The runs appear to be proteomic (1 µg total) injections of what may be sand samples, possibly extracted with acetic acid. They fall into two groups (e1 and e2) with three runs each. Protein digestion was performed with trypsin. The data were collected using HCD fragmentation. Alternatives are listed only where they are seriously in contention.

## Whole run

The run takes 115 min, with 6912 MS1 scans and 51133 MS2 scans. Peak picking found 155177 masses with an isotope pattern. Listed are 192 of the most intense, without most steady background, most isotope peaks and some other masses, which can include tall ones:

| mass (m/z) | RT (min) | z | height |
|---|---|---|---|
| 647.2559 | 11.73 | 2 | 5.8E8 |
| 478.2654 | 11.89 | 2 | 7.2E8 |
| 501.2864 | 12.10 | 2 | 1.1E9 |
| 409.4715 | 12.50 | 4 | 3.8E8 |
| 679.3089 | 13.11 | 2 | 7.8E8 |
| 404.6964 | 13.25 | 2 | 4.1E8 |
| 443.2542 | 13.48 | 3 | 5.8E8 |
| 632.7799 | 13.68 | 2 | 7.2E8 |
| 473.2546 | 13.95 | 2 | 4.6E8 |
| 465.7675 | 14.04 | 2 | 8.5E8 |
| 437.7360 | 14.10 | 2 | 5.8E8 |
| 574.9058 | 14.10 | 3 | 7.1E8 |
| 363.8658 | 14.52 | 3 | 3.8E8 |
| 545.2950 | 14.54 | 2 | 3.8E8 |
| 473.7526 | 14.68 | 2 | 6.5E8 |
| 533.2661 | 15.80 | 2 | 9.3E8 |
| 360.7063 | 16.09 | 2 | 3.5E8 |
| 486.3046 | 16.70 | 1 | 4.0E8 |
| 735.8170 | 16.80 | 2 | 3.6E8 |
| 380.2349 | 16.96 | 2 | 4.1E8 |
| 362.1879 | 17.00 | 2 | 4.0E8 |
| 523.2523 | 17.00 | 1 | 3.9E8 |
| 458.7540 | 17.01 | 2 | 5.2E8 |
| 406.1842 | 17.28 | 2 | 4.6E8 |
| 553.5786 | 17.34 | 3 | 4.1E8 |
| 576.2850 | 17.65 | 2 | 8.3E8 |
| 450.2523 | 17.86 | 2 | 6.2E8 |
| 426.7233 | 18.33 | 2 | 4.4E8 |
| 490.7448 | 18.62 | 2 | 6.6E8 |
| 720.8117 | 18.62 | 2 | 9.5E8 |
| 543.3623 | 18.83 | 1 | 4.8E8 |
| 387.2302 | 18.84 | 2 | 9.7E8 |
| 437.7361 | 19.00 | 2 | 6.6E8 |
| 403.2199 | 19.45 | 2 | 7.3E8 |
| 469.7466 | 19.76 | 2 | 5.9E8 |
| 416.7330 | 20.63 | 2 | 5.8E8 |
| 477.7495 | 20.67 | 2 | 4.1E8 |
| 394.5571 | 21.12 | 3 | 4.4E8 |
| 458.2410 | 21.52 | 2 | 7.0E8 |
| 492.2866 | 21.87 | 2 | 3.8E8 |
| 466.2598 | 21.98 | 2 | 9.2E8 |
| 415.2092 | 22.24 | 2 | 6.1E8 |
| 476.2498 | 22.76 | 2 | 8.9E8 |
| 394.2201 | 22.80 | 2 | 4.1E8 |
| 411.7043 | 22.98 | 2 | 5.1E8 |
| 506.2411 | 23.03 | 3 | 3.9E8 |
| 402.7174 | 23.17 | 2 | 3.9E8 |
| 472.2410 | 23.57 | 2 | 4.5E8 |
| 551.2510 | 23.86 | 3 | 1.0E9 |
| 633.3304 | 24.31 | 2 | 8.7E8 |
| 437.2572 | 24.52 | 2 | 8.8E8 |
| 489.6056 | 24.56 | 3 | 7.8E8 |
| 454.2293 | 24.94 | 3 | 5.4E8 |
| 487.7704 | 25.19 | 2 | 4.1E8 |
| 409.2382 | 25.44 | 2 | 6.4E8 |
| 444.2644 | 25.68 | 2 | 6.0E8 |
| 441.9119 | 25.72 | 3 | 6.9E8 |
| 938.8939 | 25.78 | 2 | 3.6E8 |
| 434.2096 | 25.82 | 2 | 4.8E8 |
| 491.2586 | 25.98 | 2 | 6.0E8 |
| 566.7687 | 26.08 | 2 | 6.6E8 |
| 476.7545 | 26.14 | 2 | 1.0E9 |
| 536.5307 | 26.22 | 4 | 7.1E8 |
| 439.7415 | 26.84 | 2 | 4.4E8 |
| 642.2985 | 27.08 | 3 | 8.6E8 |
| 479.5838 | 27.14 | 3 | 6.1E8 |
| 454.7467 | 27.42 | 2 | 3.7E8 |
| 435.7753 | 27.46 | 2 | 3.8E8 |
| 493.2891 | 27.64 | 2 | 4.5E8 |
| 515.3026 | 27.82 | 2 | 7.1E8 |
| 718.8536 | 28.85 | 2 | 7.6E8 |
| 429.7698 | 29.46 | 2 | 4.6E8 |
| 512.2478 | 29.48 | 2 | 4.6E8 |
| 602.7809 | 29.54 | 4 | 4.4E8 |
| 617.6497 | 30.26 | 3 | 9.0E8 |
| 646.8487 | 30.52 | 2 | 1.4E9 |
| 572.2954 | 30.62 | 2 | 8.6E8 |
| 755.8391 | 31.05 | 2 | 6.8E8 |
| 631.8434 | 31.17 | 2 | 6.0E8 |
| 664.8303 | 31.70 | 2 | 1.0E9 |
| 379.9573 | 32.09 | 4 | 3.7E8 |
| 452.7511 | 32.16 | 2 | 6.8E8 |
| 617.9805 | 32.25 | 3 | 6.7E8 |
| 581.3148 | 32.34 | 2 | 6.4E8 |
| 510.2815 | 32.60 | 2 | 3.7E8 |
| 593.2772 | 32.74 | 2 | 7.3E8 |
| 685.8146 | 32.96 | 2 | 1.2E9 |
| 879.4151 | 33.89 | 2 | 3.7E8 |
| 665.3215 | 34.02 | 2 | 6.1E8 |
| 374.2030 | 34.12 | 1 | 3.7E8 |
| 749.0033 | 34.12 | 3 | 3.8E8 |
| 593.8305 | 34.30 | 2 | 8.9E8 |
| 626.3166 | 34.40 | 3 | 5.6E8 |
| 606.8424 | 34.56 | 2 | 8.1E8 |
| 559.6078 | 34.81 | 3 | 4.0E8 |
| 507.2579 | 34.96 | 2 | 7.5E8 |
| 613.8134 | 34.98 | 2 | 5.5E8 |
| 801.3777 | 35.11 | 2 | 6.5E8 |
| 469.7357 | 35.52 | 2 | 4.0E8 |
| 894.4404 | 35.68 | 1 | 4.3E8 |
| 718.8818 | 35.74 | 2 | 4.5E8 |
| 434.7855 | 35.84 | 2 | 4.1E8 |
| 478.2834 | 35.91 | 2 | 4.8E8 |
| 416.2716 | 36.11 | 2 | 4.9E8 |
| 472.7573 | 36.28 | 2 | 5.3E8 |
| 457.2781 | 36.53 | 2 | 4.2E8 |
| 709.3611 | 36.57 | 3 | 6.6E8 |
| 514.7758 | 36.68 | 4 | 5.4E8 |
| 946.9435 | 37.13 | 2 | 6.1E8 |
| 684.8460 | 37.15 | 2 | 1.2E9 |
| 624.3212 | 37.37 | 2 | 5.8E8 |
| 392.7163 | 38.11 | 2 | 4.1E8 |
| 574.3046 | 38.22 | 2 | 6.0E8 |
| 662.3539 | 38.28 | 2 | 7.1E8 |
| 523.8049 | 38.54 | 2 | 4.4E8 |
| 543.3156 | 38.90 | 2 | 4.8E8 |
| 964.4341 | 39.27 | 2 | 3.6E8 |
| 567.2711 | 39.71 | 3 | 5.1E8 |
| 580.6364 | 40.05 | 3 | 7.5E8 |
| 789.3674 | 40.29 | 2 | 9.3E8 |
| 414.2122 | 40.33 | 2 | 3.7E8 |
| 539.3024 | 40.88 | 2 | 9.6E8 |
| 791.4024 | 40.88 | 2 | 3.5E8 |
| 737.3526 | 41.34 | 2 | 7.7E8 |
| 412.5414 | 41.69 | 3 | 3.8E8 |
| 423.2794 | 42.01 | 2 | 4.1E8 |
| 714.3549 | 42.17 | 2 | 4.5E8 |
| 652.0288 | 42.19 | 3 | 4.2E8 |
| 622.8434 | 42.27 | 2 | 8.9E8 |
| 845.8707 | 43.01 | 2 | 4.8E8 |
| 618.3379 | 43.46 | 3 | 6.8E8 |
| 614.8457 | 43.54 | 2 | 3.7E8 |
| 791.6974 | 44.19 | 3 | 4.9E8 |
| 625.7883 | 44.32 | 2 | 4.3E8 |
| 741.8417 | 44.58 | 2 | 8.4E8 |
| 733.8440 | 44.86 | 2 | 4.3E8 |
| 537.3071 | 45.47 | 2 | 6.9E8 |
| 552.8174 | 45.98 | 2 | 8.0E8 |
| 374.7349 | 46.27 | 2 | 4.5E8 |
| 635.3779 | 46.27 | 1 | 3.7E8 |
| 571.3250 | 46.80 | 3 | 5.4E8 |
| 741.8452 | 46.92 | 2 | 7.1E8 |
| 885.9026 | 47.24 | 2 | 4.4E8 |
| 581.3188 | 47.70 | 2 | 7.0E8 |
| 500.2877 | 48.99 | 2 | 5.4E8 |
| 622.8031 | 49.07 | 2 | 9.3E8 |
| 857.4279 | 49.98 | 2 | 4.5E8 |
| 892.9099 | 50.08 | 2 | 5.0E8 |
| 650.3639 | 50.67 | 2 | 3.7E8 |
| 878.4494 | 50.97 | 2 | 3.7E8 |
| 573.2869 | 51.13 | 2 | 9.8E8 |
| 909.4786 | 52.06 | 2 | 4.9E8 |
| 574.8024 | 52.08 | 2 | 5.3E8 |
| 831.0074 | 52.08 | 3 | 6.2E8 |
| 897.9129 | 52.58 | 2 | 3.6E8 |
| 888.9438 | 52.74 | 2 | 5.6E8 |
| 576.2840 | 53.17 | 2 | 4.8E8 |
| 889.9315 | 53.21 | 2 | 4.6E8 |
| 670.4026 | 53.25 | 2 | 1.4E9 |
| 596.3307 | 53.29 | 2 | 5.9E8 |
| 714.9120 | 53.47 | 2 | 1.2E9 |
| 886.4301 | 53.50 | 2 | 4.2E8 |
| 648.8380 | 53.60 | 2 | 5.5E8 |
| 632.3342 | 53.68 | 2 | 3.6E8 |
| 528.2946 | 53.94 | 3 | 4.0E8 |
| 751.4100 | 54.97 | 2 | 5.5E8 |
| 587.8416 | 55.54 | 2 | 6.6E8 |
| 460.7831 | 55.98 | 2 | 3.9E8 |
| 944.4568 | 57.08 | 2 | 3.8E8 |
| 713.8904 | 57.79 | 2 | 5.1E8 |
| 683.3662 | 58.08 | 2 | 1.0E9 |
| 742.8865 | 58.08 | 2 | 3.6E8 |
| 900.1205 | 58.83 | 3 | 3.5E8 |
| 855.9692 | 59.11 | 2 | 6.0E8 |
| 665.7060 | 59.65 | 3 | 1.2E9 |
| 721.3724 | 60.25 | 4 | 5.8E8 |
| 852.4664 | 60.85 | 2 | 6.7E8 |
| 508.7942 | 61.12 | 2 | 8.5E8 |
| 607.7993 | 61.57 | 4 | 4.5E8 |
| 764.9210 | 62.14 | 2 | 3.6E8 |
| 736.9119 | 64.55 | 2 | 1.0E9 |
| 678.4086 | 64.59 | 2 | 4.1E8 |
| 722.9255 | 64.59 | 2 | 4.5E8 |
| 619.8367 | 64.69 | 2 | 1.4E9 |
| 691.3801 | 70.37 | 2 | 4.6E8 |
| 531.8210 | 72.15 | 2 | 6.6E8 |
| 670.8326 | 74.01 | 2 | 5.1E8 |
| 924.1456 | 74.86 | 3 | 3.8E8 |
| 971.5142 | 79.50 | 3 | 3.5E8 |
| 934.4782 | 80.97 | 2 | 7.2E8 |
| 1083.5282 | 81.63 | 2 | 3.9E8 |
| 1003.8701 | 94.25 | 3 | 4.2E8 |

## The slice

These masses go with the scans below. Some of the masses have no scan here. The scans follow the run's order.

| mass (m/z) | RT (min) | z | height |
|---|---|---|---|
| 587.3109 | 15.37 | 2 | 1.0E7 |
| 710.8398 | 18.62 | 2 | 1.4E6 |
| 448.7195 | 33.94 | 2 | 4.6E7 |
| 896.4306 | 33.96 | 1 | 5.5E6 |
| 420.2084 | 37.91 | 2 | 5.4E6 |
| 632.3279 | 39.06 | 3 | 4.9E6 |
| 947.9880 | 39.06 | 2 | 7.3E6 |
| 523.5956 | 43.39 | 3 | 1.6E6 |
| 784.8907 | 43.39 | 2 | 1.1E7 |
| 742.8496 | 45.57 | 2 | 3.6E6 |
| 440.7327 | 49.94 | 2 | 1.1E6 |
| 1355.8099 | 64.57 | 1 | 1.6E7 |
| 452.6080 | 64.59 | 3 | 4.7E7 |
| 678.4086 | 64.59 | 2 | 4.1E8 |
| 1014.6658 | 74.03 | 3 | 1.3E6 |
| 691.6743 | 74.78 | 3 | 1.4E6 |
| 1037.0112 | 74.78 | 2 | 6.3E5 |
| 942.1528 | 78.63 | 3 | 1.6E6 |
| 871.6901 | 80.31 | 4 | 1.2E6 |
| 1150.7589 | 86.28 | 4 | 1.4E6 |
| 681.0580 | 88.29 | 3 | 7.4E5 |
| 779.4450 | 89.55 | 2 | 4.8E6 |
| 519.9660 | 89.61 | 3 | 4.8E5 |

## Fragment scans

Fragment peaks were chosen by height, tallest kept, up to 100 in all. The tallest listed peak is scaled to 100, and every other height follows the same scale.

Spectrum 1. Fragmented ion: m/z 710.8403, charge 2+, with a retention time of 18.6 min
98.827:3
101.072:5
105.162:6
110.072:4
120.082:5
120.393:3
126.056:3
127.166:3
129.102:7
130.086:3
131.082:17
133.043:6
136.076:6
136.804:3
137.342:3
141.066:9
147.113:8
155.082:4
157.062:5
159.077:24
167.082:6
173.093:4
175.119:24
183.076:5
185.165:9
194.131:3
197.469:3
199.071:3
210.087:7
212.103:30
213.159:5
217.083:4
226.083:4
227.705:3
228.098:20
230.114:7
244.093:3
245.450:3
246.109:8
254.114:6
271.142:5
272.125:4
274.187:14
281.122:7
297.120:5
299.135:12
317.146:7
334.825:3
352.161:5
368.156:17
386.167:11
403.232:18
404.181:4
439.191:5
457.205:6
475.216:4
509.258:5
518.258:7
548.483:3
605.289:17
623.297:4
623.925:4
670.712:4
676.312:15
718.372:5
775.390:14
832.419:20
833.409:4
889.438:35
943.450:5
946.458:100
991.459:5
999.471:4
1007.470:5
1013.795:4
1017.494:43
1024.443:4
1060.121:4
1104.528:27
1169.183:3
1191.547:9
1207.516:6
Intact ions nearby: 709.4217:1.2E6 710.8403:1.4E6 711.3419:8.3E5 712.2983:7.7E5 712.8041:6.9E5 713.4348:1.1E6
Fragment ions: 131.082 -> a2 | 141.066 -> b2-H2O | 159.077 -> b2 | 175.119 -> y1 | 212.103 -> b3-H2O | 228.098 -> SAS-H2O internal | 230.114 -> b3 | 246.109 -> SAS internal | 274.187 -> y2 | 299.135 -> b4-H2O | 317.146 -> b4 | 386.167 -> b5-H2O | 403.232 -> y3 | 404.181 -> b5 | 457.205 -> b6-H2O | 475.216 -> b6 | 509.258 -> y11^2+ | 518.258 -> y4 | 605.289 -> y5 | 623.297 -> y14-NH3^2+ | 718.372 -> y6 | 775.390 -> y7 | 832.419 -> y8 | 889.438 -> y9 | 946.458 -> y10 | 999.471 -> y11-H2O | 1017.494 -> y11 | 1104.528 -> y12 | 1191.547 -> y13
Best candidate: ASASSAGGGGLSDEVR
How sure: firm, 99%
Close rivals: none

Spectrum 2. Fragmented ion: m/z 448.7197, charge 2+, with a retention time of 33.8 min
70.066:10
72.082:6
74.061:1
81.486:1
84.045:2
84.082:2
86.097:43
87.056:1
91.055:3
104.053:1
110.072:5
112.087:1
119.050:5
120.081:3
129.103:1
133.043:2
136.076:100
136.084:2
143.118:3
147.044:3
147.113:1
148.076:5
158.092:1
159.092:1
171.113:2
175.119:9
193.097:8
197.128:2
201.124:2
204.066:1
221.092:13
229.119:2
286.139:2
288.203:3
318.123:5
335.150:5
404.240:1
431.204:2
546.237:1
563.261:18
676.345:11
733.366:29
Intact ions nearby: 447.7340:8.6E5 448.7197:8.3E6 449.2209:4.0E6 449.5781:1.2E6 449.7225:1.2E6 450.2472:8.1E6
Fragment ions: 86.097 -> Imm-L/I | 112.087 -> Imm-R-NH3 | 133.043 -> Imm-C(cam) | 136.076 -> Imm-Y | 143.118 -> GL-CO internal | 158.092 -> y1-NH3 | 171.113 -> GL internal | 175.119 -> y1 | 193.097 -> a2 | 201.124 -> LD-CO internal | 221.092 -> b2 | 229.119 -> LD internal | 286.139 -> GLD internal | 318.123 -> y2-NH3 | 335.150 -> y2 | 431.204 -> y3-NH3 | 546.237 -> y4-NH3 | 563.261 -> y4 | 676.345 -> y5 | 733.366 -> y6
Best candidate: YGLDLC(cam)R
How sure: firm, 99%
Close rivals: none

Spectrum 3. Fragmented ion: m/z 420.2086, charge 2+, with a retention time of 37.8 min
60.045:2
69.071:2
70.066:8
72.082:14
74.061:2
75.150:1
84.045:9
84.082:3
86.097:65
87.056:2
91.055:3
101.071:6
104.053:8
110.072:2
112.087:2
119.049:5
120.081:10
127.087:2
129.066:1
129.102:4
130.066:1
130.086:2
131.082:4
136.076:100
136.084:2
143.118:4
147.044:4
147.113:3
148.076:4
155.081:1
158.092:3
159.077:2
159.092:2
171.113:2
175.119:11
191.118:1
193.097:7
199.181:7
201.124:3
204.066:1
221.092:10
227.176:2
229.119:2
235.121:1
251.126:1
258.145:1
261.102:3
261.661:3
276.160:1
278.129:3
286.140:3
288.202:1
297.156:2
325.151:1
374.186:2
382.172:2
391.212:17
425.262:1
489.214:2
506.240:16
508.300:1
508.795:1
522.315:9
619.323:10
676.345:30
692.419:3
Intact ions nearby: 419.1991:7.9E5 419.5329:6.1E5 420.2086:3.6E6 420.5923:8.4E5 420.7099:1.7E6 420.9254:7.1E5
Relative to scan 2, the neutral mass is about 57.02 Da lighter. Shared peaks include that scan's b2 and y1. Moved by the same mass: that scan's y2 to 278.129, y4 to 506.240, y5 to 619.323, y6 to 676.345.
Fragment ions: 86.097 -> Imm-L/I | 112.087 -> Imm-R-NH3 | 136.076 -> Imm-Y | 143.118 -> GL-CO internal | 158.092 -> y1-NH3 | 171.113 -> GL internal | 175.119 -> y1 | 193.097 -> a2 | 201.124 -> LD-CO internal | 221.092 -> b2 | 229.119 -> LD internal | 261.102 -> y2-NH3 | 278.129 -> y2 | 286.140 -> GLD internal | 374.186 -> y3-NH3 | 391.212 -> y3 | 489.214 -> y4-NH3 | 506.240 -> y4 | 619.323 -> y5 | 676.345 -> y6
Best candidate: YGLDLCR
How sure: firm, 99%
Close rivals: none

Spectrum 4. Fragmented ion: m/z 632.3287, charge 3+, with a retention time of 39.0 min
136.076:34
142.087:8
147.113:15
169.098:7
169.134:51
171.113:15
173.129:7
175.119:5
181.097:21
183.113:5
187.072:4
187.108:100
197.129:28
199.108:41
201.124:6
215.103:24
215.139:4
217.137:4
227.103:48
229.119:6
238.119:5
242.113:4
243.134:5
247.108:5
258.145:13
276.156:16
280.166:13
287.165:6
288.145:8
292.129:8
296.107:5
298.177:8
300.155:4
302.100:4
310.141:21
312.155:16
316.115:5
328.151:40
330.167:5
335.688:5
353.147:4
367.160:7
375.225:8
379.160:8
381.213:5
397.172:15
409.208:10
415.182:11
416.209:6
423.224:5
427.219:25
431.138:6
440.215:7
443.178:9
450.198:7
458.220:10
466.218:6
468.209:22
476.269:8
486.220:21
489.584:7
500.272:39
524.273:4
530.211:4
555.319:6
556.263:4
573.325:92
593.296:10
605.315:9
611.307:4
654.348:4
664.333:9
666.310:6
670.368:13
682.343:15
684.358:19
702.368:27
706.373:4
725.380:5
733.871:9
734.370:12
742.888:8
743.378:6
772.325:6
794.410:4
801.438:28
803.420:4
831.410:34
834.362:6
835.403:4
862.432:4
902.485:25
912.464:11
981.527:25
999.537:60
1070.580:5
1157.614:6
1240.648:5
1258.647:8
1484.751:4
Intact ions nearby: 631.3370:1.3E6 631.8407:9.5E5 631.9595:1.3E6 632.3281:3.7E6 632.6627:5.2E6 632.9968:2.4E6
Fragment ions: 147.113 -> y1 | 169.098 -> AP internal | 169.134 -> VP-CO internal | 171.113 -> PT-CO internal | 173.129 -> TV-CO internal | 181.097 -> PT-H2O internal | 183.113 -> TV-H2O internal | 187.108 -> a2 | 197.129 -> VP internal | 199.108 -> PT internal | 201.124 -> TV internal | 215.103 -> b2 | 227.103 -> PE internal | 229.119 -> VE internal | 258.145 -> y2-H2O | 276.156 -> y2 | 280.166 -> PTV-H2O internal | 287.165 -> y5^2+ | 298.177 -> PTV internal | 310.141 -> PET-H2O internal | 312.155 -> b3 | 328.151 -> PET internal | 330.167 -> TVE internal | 375.225 -> y3 | 415.182 -> PETS internal | 423.224 -> PVPE internal | 427.219 -> VPET internal | 476.269 -> y4 | 486.220 -> PETSA internal | 500.272 -> y9^2+ | 524.273 -> PVPET internal | 555.319 -> y5-H2O | 573.325 -> y5 | 611.307 -> PVPETS internal | 684.358 -> y6-H2O | 702.368 -> y6 | 733.871 -> y14-H2O^2+ | 734.370 -> y14-NH3^2+ | 801.438 -> y7 | 902.485 -> y8 | 981.527 -> y9-H2O | 999.537 -> y9 | 1070.580 -> y10 | 1157.614 -> y11 | 1240.648 -> y12-H2O | 1258.647 -> y12 | 1484.751 -> y14
Best candidate: DVPVPETSAPTVEPTVEK
How sure: firm, 99%
Close rivals: none

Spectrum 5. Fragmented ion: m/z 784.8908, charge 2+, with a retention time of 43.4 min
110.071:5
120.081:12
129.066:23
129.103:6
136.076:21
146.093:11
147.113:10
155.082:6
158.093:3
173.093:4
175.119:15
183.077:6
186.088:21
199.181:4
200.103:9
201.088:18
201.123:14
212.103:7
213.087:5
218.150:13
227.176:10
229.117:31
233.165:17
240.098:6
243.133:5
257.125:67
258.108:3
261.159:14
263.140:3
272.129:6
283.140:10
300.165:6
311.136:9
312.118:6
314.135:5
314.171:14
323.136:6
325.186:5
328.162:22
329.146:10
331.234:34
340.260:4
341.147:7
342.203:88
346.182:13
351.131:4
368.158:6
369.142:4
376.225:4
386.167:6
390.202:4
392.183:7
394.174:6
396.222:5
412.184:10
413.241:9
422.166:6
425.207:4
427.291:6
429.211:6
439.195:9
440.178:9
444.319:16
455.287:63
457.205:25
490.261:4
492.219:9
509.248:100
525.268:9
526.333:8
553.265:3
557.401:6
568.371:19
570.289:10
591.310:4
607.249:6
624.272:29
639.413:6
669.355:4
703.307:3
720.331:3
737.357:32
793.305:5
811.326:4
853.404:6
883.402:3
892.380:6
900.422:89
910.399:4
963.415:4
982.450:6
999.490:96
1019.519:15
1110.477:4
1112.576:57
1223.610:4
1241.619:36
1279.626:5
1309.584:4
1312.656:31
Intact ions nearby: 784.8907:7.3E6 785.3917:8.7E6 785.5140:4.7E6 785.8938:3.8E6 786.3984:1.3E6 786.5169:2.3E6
Fragment ions: 129.066 -> b2 | 136.076 -> Imm-Y | 158.093 -> y1-NH3 | 173.093 -> AE-CO internal | 175.119 -> y1 | 183.077 -> AE-H2O internal | 186.088 -> GQ internal | 200.103 -> QA internal | 201.088 -> AE internal | 201.123 -> ID-CO internal | 229.117 -> ID internal | 240.098 -> b3-NH3 | 243.133 -> EI internal | 257.125 -> b3 | 263.140 -> VY internal | 300.165 -> a4 | 311.136 -> b4-NH3 | 314.171 -> AEI internal | 328.162 -> b4 | 329.146 -> QAE internal | 342.203 -> EIV internal | 346.182 -> y3 | 376.225 -> IVY internal | 386.167 -> GQAE internal | 392.183 -> YID internal | 413.241 -> AEIV internal | 429.211 -> a5 | 439.195 -> b5-H2O | 440.178 -> b5-NH3 | 457.205 -> b5 | 492.219 -> y4-NH3 | 509.248 -> y4 | 553.265 -> b6-NH3 | 570.289 -> b6 | 607.249 -> y5-NH3 | 624.272 -> y5 | 669.355 -> b7 | 720.331 -> y6-NH3 | 737.357 -> y6 | 883.402 -> y7-NH3 | 900.422 -> y7 | 999.490 -> y8 | 1112.576 -> y9 | 1241.619 -> y10 | 1312.656 -> y11
Best candidate: AGQAEIVYIDYGNR
How sure: firm, 99%
Close rivals: none

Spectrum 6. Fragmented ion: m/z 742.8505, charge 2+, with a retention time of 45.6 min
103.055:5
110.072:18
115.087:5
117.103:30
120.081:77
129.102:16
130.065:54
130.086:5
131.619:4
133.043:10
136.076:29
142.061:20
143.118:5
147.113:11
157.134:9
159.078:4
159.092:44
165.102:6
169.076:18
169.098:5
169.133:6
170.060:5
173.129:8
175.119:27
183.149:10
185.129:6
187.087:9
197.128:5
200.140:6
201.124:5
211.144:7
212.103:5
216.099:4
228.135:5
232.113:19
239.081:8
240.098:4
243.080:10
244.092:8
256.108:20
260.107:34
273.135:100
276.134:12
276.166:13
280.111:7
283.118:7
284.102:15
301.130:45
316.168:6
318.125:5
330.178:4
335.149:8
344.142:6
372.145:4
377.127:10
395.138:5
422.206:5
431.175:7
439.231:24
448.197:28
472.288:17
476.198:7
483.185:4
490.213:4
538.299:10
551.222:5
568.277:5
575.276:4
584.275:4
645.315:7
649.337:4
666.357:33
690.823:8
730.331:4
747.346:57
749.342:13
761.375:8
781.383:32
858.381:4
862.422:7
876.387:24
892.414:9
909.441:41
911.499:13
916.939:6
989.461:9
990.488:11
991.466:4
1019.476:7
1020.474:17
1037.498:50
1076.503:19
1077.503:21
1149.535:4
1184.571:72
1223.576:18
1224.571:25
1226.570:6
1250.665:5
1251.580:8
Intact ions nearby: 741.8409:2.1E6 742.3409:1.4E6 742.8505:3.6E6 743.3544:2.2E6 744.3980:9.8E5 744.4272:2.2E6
Fragment ions: 120.081 -> Imm-F | 136.076 -> Imm-Y | 159.092 -> Imm-W | 175.119 -> y1 | 200.140 -> QV-CO internal | 216.099 -> QD-CO internal | 228.135 -> QV internal | 244.092 -> QD internal | 273.135 -> a2 | 276.134 -> FQ internal | 276.166 -> y2 | 283.118 -> b2-H2O | 284.102 -> b2-NH3 | 301.130 -> b2 | 422.206 -> y3-NH3 | 431.175 -> b3-NH3 | 439.231 -> y3 | 448.197 -> b3 | 538.299 -> y4 | 584.275 -> y9-NH3^2+ | 649.337 -> y5-NH3 | 666.357 -> y5 | 781.383 -> y6 | 892.414 -> y7-NH3 | 909.441 -> y7 | 1020.474 -> y8-NH3 | 1037.498 -> y8 | 1184.571 -> y9
Best candidate: NWFQQDQVYTR
How sure: firm, 99%
Close rivals: none
Apparently also in the isolation window: VC(cam)FSIEPVSEC(cam)R, charge 2, m/z 741.84; its peaks: 260.107 -> b2 | 335.149 -> y2 | 551.222 -> y4 | 747.346 -> y6 | 876.387 -> y7 | 1076.503 -> y9 | 1223.576 -> y10

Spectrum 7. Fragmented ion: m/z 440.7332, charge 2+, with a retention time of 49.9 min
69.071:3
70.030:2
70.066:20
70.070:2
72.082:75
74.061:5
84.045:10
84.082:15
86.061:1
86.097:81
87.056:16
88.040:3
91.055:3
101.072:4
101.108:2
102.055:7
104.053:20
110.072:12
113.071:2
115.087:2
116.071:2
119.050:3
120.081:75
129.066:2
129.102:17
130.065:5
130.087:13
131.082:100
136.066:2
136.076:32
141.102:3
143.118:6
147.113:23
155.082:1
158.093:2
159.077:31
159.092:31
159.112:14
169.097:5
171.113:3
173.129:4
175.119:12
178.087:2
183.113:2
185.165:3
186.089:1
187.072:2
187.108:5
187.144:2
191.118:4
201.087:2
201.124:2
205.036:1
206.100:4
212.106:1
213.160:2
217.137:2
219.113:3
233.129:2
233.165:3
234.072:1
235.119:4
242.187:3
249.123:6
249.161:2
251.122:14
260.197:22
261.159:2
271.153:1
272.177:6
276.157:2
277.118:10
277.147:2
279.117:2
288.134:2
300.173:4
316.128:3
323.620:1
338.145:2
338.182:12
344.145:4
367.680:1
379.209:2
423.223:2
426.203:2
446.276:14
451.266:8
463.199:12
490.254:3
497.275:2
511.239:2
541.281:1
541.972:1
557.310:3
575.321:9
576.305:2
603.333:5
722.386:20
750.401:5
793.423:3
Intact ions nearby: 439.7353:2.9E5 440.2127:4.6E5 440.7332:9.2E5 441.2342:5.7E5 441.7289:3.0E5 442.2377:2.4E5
Fragment ions: 84.045 -> Imm-E-H2O | 84.082 -> Imm-K-NH3 | 86.097 -> Imm-L/I | 101.108 -> Imm-K | 102.055 -> Imm-E | 120.081 -> Imm-F | 129.102 -> y1-H2O | 130.087 -> y1-NH3 | 131.082 -> a2 | 147.113 -> y1 | 159.077 -> b2 | 159.092 -> Imm-W | 191.118 -> AF-CO internal | 219.113 -> AF internal | 242.187 -> y2-H2O | 249.123 -> FE-CO internal | 260.197 -> y2 | 272.177 -> WL-CO internal | 277.118 -> FE internal | 288.134 -> b3-H2O | 300.173 -> WL internal | 316.128 -> EW internal | 446.276 -> y3 | 463.199 -> FEW internal | 557.310 -> y4-H2O | 575.321 -> y4 | 722.386 -> y5 | 793.423 -> y6
Best candidate: SAFEWLK
How sure: firm, 99%
Close rivals: none

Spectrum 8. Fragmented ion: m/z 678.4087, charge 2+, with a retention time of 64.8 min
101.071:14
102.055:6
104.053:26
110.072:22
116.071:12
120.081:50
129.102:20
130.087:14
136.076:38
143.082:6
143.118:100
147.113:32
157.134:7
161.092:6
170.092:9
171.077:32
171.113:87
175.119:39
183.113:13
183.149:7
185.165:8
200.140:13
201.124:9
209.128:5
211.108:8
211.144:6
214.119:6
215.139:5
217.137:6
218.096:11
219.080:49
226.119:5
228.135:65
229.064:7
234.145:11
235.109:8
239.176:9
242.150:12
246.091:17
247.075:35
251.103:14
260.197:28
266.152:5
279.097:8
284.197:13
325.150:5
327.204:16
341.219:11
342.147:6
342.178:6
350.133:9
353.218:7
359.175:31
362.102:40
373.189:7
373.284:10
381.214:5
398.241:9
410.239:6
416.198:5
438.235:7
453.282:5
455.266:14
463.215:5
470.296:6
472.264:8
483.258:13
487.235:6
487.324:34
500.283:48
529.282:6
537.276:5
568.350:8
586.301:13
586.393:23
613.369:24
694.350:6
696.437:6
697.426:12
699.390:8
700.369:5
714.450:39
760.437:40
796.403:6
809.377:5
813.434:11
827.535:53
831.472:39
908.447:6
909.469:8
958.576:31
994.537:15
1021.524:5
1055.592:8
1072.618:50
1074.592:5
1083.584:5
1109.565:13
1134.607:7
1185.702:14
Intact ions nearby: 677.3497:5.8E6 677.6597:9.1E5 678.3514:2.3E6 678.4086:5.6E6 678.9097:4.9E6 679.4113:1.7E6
Fragment ions: 101.071 -> Imm-Q | 104.053 -> Imm-M | 129.102 -> y1-H2O | 130.087 -> y1-NH3 | 143.118 -> a2 | 147.113 -> y1 | 171.113 -> b2 | 260.197 -> y2 | 284.197 -> b3 | 327.204 -> VIN internal | 341.219 -> LQV internal | 342.178 -> QVN internal | 359.175 -> INM internal | 373.189 -> MLQ internal | 373.284 -> y3 | 381.214 -> b4-NH3 | 398.241 -> b4 | 470.296 -> y4-NH3 | 487.235 -> NMLQ internal | 487.324 -> y4 | 529.282 -> b5 | 586.393 -> y5 | 697.426 -> y6-NH3 | 714.450 -> y6 | 827.535 -> y7 | 958.576 -> y8 | 1055.592 -> y9-NH3 | 1072.618 -> y9 | 1185.702 -> y10
Best candidate: AVINMLQVNILK
How sure: firm, 99%
Close rivals: none
Apparently also in the isolation window: DMDYAFLPIDR, charge 2, m/z 678.32; its peaks: 175.119 -> y1 | 247.075 -> b2 | 362.102 -> b3 | 500.283 -> y4 | 613.369 -> y5 | 760.437 -> y6 | 831.472 -> y7 | 994.537 -> y8 | 1109.565 -> y9

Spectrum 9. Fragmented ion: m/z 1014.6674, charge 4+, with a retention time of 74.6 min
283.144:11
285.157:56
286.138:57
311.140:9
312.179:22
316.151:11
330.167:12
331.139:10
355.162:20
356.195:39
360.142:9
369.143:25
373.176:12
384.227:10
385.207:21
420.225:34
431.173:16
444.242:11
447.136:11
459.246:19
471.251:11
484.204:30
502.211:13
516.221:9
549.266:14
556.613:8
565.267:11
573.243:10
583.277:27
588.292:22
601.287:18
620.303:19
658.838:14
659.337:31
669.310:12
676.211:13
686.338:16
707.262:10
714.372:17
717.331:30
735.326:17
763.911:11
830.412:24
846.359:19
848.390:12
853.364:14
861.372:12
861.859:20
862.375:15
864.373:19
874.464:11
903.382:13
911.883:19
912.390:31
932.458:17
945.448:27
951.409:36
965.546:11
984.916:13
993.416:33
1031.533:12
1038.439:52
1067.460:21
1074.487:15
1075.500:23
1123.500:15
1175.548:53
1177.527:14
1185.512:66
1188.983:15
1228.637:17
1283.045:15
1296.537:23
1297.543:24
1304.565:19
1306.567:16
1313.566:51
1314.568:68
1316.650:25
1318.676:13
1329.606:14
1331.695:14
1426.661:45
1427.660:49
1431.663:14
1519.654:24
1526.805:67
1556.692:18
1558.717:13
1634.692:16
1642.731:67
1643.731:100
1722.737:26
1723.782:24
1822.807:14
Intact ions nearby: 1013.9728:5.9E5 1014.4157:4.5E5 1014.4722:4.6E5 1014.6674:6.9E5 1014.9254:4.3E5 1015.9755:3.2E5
Fragment ions: no assignments
Best candidate: no peptide assigned

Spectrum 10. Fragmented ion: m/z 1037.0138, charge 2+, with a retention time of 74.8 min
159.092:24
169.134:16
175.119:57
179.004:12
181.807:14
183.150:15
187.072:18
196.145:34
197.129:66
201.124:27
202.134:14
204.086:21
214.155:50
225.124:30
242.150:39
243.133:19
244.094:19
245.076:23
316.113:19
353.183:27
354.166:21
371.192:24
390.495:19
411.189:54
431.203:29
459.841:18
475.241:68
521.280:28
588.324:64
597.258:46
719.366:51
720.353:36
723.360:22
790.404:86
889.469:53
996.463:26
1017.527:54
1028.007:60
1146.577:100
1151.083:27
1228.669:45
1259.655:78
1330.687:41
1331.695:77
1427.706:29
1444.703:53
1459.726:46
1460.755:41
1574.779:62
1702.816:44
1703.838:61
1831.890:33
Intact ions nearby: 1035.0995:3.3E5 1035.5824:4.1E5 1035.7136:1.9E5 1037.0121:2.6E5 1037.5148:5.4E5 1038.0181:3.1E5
Fragment ions: 159.092 -> Imm-W | 175.119 -> y1 | 187.072 -> EG internal | 214.155 -> a2 | 225.124 -> b2-NH3 | 242.150 -> b2 | 243.133 -> LE internal | 244.094 -> GAD internal | 245.076 -> DE internal | 316.113 -> ADE internal | 353.183 -> b3-H2O | 354.166 -> b3-NH3 | 371.192 -> b3 | 411.189 -> b4-NH3 | 475.241 -> y3 | 588.324 -> y4 | 597.258 -> b6-NH3 | 719.366 -> y5 | 790.404 -> y6 | 889.469 -> y7 | 1017.527 -> y8 | 1028.007 -> precursor-H2O^2+ | 1146.577 -> y9 | 1259.655 -> y10 | 1330.687 -> y11 | 1459.726 -> y12 | 1574.779 -> y13 | 1702.816 -> y15 | 1831.890 -> y16
Best candidate: QLEGADEALEQVAMINWR
How sure: firm, 99%
Close rivals: none

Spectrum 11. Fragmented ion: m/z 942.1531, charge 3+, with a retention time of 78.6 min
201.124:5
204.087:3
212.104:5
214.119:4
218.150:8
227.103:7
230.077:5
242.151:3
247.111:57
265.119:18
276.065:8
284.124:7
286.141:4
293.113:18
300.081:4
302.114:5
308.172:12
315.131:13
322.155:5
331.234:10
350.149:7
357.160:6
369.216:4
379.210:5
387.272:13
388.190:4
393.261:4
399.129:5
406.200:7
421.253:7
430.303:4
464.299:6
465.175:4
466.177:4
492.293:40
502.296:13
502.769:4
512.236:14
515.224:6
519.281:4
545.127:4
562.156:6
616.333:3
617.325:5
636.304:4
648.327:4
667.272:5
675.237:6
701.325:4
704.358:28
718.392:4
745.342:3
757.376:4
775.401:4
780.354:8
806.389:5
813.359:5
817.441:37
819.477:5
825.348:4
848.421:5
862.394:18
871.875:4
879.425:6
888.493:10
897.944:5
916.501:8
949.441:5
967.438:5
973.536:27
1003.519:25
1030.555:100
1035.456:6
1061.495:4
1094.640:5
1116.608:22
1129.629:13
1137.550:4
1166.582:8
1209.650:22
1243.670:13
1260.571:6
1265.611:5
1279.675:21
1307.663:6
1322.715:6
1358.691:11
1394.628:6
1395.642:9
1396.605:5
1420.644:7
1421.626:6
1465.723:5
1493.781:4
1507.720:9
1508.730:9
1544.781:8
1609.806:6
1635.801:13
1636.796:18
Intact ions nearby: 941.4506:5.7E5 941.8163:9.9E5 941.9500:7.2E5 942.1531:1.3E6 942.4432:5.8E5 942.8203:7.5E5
Fragment ions: 201.124 -> IS internal | 214.119 -> NV internal | 227.103 -> PE internal | 230.077 -> DN internal | 284.124 -> PEG internal | 286.141 -> GID internal | 302.114 -> WD internal | 308.172 -> b3 | 322.155 -> YW-CO internal | 350.149 -> YW internal | 379.210 -> b8-H2O^2+ | 387.272 -> y3 | 393.261 -> a4 | 421.253 -> b4 | 464.299 -> a5 | 465.175 -> YWD internal | 492.293 -> b5 | 502.296 -> y4 | 512.236 -> PEGID internal | 515.224 -> WDNV internal | 617.325 -> y5 | 704.358 -> y6 | 718.392 -> b7 | 775.401 -> b8 | 817.441 -> y7 | 888.493 -> b9 | 916.501 -> y8 | 973.536 -> y9 | 1003.519 -> b10 | 1030.555 -> y10 | 1116.608 -> b11 | 1129.629 -> y11 | 1166.582 -> y21^2+ | 1243.670 -> y12 | 1279.675 -> b12 | 1358.691 -> y13 | 1465.723 -> b13 | 1544.781 -> y14
Best candidate: LGHLAPEGIDIYWDNVGGVISDDVIR isolated at M+1
How sure: firm, 99%
Close rivals: none

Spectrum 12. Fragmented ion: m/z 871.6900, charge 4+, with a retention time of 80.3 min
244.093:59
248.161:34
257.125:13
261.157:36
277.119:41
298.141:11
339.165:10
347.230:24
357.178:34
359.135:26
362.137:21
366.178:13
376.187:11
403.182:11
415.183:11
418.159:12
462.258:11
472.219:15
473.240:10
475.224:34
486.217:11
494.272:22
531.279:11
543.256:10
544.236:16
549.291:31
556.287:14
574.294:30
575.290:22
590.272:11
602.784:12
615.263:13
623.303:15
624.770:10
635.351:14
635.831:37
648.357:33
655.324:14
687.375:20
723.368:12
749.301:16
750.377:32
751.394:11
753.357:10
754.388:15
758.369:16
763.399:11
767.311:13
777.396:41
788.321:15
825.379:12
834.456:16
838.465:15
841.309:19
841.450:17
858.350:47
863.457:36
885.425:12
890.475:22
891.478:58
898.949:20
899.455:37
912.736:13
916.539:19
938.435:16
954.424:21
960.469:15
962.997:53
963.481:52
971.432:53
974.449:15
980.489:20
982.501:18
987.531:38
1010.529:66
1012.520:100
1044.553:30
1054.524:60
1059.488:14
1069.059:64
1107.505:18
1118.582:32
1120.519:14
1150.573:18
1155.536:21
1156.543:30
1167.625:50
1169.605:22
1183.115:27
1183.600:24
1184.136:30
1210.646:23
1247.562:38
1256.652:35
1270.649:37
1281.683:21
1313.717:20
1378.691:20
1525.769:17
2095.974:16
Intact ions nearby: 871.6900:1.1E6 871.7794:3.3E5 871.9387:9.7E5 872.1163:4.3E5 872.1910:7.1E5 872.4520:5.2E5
Fragment ions: 244.093 -> b2 | 248.161 -> y2 | 277.119 -> FE internal | 298.141 -> APE internal | 339.165 -> b3-H2O | 347.230 -> y3 | 357.178 -> b3 | 376.187 -> FEV internal | 403.182 -> SDVT internal | 415.183 -> LGED internal | 462.258 -> y4 | 494.272 -> y9^2+ | 531.279 -> y5-H2O | 549.291 -> y5 | 623.303 -> PEGPLE internal | 635.831 -> y12^2+ | 648.357 -> y6 | 754.388 -> y15-H2O^2+ | 763.399 -> y15^2+ | 777.396 -> y7 | 841.309 -> b8-NH3 | 841.450 -> y16^2+ | 858.350 -> b8 | 890.475 -> y8 | 891.478 -> y8 M+1 | 898.949 -> y17^2+ | 899.455 -> y17^2+ M+1 | 962.997 -> y18^2+ | 971.432 -> b9 | 987.531 -> y9 | 1012.520 -> y19^2+ | 1044.553 -> y10 | 1069.059 -> y20^2+ | 1118.582 -> y21^2+ | 1183.115 -> y22^2+ | 1247.562 -> b11 | 1256.652 -> y23^2+ | 1270.649 -> y12 | 1525.769 -> y15
Best candidate: NELGEDEAIFEVIVQDRPSAPEGPLEVSDVTK isolated at M+1
How sure: firm, 99%
Close rivals: none

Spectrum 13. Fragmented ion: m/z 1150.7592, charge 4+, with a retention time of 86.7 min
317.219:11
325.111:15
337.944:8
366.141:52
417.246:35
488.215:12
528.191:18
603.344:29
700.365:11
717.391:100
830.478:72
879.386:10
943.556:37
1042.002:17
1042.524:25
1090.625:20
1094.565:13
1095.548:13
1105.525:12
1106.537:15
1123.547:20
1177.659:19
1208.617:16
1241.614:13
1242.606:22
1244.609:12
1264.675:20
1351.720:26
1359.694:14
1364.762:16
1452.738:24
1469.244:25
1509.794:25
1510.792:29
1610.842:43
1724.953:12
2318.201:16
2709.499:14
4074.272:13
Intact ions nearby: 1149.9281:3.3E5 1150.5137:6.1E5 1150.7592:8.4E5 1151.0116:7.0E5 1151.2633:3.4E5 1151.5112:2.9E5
Fragment ions: no assignments
Best candidate: not identified

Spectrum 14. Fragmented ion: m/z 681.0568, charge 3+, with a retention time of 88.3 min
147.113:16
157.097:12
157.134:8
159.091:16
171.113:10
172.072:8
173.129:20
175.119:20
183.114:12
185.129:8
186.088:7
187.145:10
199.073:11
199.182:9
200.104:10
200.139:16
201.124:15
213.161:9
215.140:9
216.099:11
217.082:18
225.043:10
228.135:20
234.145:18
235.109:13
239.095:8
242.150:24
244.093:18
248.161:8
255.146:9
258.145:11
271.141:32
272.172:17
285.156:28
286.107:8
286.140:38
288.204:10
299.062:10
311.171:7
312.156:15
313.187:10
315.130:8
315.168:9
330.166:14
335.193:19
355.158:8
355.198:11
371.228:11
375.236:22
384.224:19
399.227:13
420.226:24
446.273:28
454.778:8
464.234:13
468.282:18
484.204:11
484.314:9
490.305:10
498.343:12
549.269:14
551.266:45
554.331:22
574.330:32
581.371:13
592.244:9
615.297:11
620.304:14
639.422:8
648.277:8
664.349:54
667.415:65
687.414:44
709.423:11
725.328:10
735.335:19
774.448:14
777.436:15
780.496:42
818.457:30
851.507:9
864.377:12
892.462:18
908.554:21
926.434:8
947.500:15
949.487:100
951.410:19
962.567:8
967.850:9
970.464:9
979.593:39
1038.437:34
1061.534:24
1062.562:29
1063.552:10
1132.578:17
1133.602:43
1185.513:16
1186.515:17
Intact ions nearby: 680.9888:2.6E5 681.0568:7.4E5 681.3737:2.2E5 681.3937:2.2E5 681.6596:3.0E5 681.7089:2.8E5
Fragment ions: 147.113 -> y1 | 159.091 -> y3-H2O^2+ | 183.114 -> b2-NH3 | 200.139 -> b2 | 242.150 -> ALG internal | 248.161 -> y2 | 258.145 -> SLG internal | 286.140 -> LGD internal | 312.156 -> LSE-H2O internal | 313.187 -> IQA internal | 330.166 -> LSE internal | 335.193 -> y3 | 355.198 -> PSLG internal | 371.228 -> SLGL internal | 384.224 -> b4 | 446.273 -> b9-NH3^2+ | 454.778 -> b9^2+ | 464.234 -> y4 | 468.282 -> PSLGL internal | 490.305 -> b10^2+ | 551.266 -> y5 | 554.331 -> b6 | 639.422 -> a7 | 664.349 -> y6 | 667.415 -> b7 | 777.436 -> y7 | 780.496 -> b8 | 892.462 -> y8 | 908.554 -> b9 | 949.487 -> y9 | 962.567 -> b10-NH3 | 979.593 -> b10 | 1062.562 -> y10 | 1133.602 -> y11
Best candidate: KAPSLGLIQALGDILSESTK
How sure: firm, 99%
Close rivals: none
Apparently also in the isolation window: DQAFWMAYGQAFEIIPR, charge 3, m/z 681.67; its peaks: 175.119 -> y1 | 244.093 -> b2 | 272.172 -> y2 | 315.130 -> b3 | 498.343 -> y4 | 648.277 -> b5 | 774.448 -> y6

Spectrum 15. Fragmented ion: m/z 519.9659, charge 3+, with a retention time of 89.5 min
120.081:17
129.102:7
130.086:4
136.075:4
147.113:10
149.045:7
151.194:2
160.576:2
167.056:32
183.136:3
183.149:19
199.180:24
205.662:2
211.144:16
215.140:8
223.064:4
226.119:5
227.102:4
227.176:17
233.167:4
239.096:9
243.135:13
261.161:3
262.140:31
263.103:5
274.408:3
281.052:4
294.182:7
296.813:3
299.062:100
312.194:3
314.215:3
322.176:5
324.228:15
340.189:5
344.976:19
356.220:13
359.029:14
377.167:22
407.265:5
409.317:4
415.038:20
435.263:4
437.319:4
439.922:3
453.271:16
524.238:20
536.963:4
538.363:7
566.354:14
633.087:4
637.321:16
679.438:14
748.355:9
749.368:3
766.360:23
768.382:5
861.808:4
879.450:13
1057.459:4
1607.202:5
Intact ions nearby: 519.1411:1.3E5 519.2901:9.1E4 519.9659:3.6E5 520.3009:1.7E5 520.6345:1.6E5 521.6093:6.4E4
Fragment ions: 120.081 -> Imm-F | 129.102 -> y1-H2O | 130.086 -> y1-NH3 | 147.113 -> y1 | 183.149 -> PI-CO internal | 199.180 -> a2 | 211.144 -> PI internal | 215.140 -> IE-CO internal | 227.102 -> EP internal | 227.176 -> b2 | 233.167 -> LF-CO internal | 243.135 -> IE internal | 261.161 -> LF internal | 262.140 -> y2 | 263.103 -> FD internal | 322.176 -> IEP-H2O internal | 324.228 -> PIL internal | 340.189 -> IEP internal | 356.220 -> b3 | 377.167 -> y3 | 435.263 -> b4-H2O | 453.271 -> b4 | 524.238 -> y4 | 538.363 -> a5 | 566.354 -> b5 | 637.321 -> y5 | 679.438 -> b6 | 748.355 -> y6-H2O | 766.360 -> y6 | 879.450 -> y7
Best candidate: LIEPILIELFDDK
How sure: firm, 99%
Close rivals: none

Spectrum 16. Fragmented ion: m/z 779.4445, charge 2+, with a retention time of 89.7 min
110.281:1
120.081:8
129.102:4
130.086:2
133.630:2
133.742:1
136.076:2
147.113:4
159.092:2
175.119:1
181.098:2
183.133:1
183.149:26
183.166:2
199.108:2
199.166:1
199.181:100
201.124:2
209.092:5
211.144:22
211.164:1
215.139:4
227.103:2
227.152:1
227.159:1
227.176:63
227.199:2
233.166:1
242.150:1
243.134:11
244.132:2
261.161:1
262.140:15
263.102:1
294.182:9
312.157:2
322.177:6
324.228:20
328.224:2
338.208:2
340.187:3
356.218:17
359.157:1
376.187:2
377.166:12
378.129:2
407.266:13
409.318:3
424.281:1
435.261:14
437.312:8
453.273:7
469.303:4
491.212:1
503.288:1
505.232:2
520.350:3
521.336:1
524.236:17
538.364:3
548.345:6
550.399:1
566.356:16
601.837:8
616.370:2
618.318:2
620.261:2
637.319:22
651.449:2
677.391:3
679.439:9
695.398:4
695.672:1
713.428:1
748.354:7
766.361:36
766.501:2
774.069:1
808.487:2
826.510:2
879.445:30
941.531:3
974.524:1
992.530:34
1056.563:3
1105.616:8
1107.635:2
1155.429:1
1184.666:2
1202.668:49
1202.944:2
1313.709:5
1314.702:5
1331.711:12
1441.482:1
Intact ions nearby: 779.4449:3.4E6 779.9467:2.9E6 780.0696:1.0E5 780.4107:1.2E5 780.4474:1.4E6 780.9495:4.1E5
Same neutral mass as scan 15, in a different charge state and at about the same time. Recurring here: scan 15's b6, y1, y2, y3, y4, y5, y6 and y7.
Fragment ions: 120.081 -> Imm-F | 129.102 -> y1-H2O | 130.086 -> y1-NH3 | 147.113 -> y1 | 183.149 -> PI-CO internal | 199.108 -> EP-CO internal | 199.181 -> a2 | 209.092 -> EP-H2O internal | 211.144 -> PI internal | 215.139 -> IE-CO internal | 227.103 -> EP internal | 227.176 -> b2 | 233.166 -> LF-CO internal | 243.134 -> IE internal | 244.132 -> y2-H2O | 261.161 -> LF internal | 262.140 -> y2 | 263.102 -> FD internal | 322.177 -> IEP-H2O internal | 324.228 -> PIL internal | 328.224 -> a3 | 338.208 -> b3-H2O | 340.187 -> IEP internal | 356.218 -> b3 | 359.157 -> y3-H2O | 376.187 -> LFD internal | 377.166 -> y3 | 378.129 -> FDD internal | 435.261 -> b4-H2O | 437.312 -> PILI internal | 453.273 -> b4 | 469.303 -> ILIE internal | 491.212 -> LFDD internal | 503.288 -> IELF internal | 505.232 -> ELFD internal | 524.236 -> y4 | 538.364 -> a5 | 548.345 -> b5-H2O | 566.356 -> b5 | 601.837 -> y10^2+ | 637.319 -> y5 | 651.449 -> a6 | 679.439 -> b6 | 748.354 -> y6-H2O | 766.361 -> y6 | 879.445 -> y7 | 974.524 -> y8-H2O | 992.530 -> y8 | 1105.616 -> y9 | 1184.666 -> y10-H2O | 1202.668 -> y10 | 1313.709 -> y11-H2O | 1314.702 -> y11-H2O M+1 | 1331.711 -> y11
Best candidate: LIEPILIELFDDK
How sure: firm, 99%
Close rivals: none

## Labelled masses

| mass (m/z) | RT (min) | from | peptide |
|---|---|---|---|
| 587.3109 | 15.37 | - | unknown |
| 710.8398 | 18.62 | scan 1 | ASASSAGGGGLSDEVR |
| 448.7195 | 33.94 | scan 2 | YGLDLC(cam)R |
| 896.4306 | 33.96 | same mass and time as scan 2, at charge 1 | YGLDLC(cam)R |
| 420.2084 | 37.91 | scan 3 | YGLDLCR |
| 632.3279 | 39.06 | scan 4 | DVPVPETSAPTVEPTVEK |
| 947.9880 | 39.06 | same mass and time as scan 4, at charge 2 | DVPVPETSAPTVEPTVEK |
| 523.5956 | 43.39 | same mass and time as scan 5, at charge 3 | AGQAEIVYIDYGNR |
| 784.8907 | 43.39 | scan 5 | AGQAEIVYIDYGNR |
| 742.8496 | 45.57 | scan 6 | NWFQQDQVYTR |
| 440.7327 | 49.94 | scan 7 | SAFEWLK |
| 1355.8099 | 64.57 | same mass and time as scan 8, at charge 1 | AVINMLQVNILK |
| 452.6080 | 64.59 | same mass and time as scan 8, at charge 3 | AVINMLQVNILK |
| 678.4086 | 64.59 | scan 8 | AVINMLQVNILK |
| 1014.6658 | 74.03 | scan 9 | unknown |
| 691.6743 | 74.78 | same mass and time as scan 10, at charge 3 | QLEGADEALEQVAMINWR |
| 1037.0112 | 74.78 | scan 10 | QLEGADEALEQVAMINWR |
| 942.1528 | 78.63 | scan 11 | LGHLAPEGIDIYWDNVGGVISDDVIR isolated at M+1 |
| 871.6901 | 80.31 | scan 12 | NELGEDEAIFEVIVQDRPSAPEGPLEVSDVTK isolated at M+1 |
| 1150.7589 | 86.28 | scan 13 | unknown |
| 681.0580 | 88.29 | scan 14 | KAPSLGLIQALGDILSESTK |
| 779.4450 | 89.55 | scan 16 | LIEPILIELFDDK |
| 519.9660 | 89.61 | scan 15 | LIEPILIELFDDK |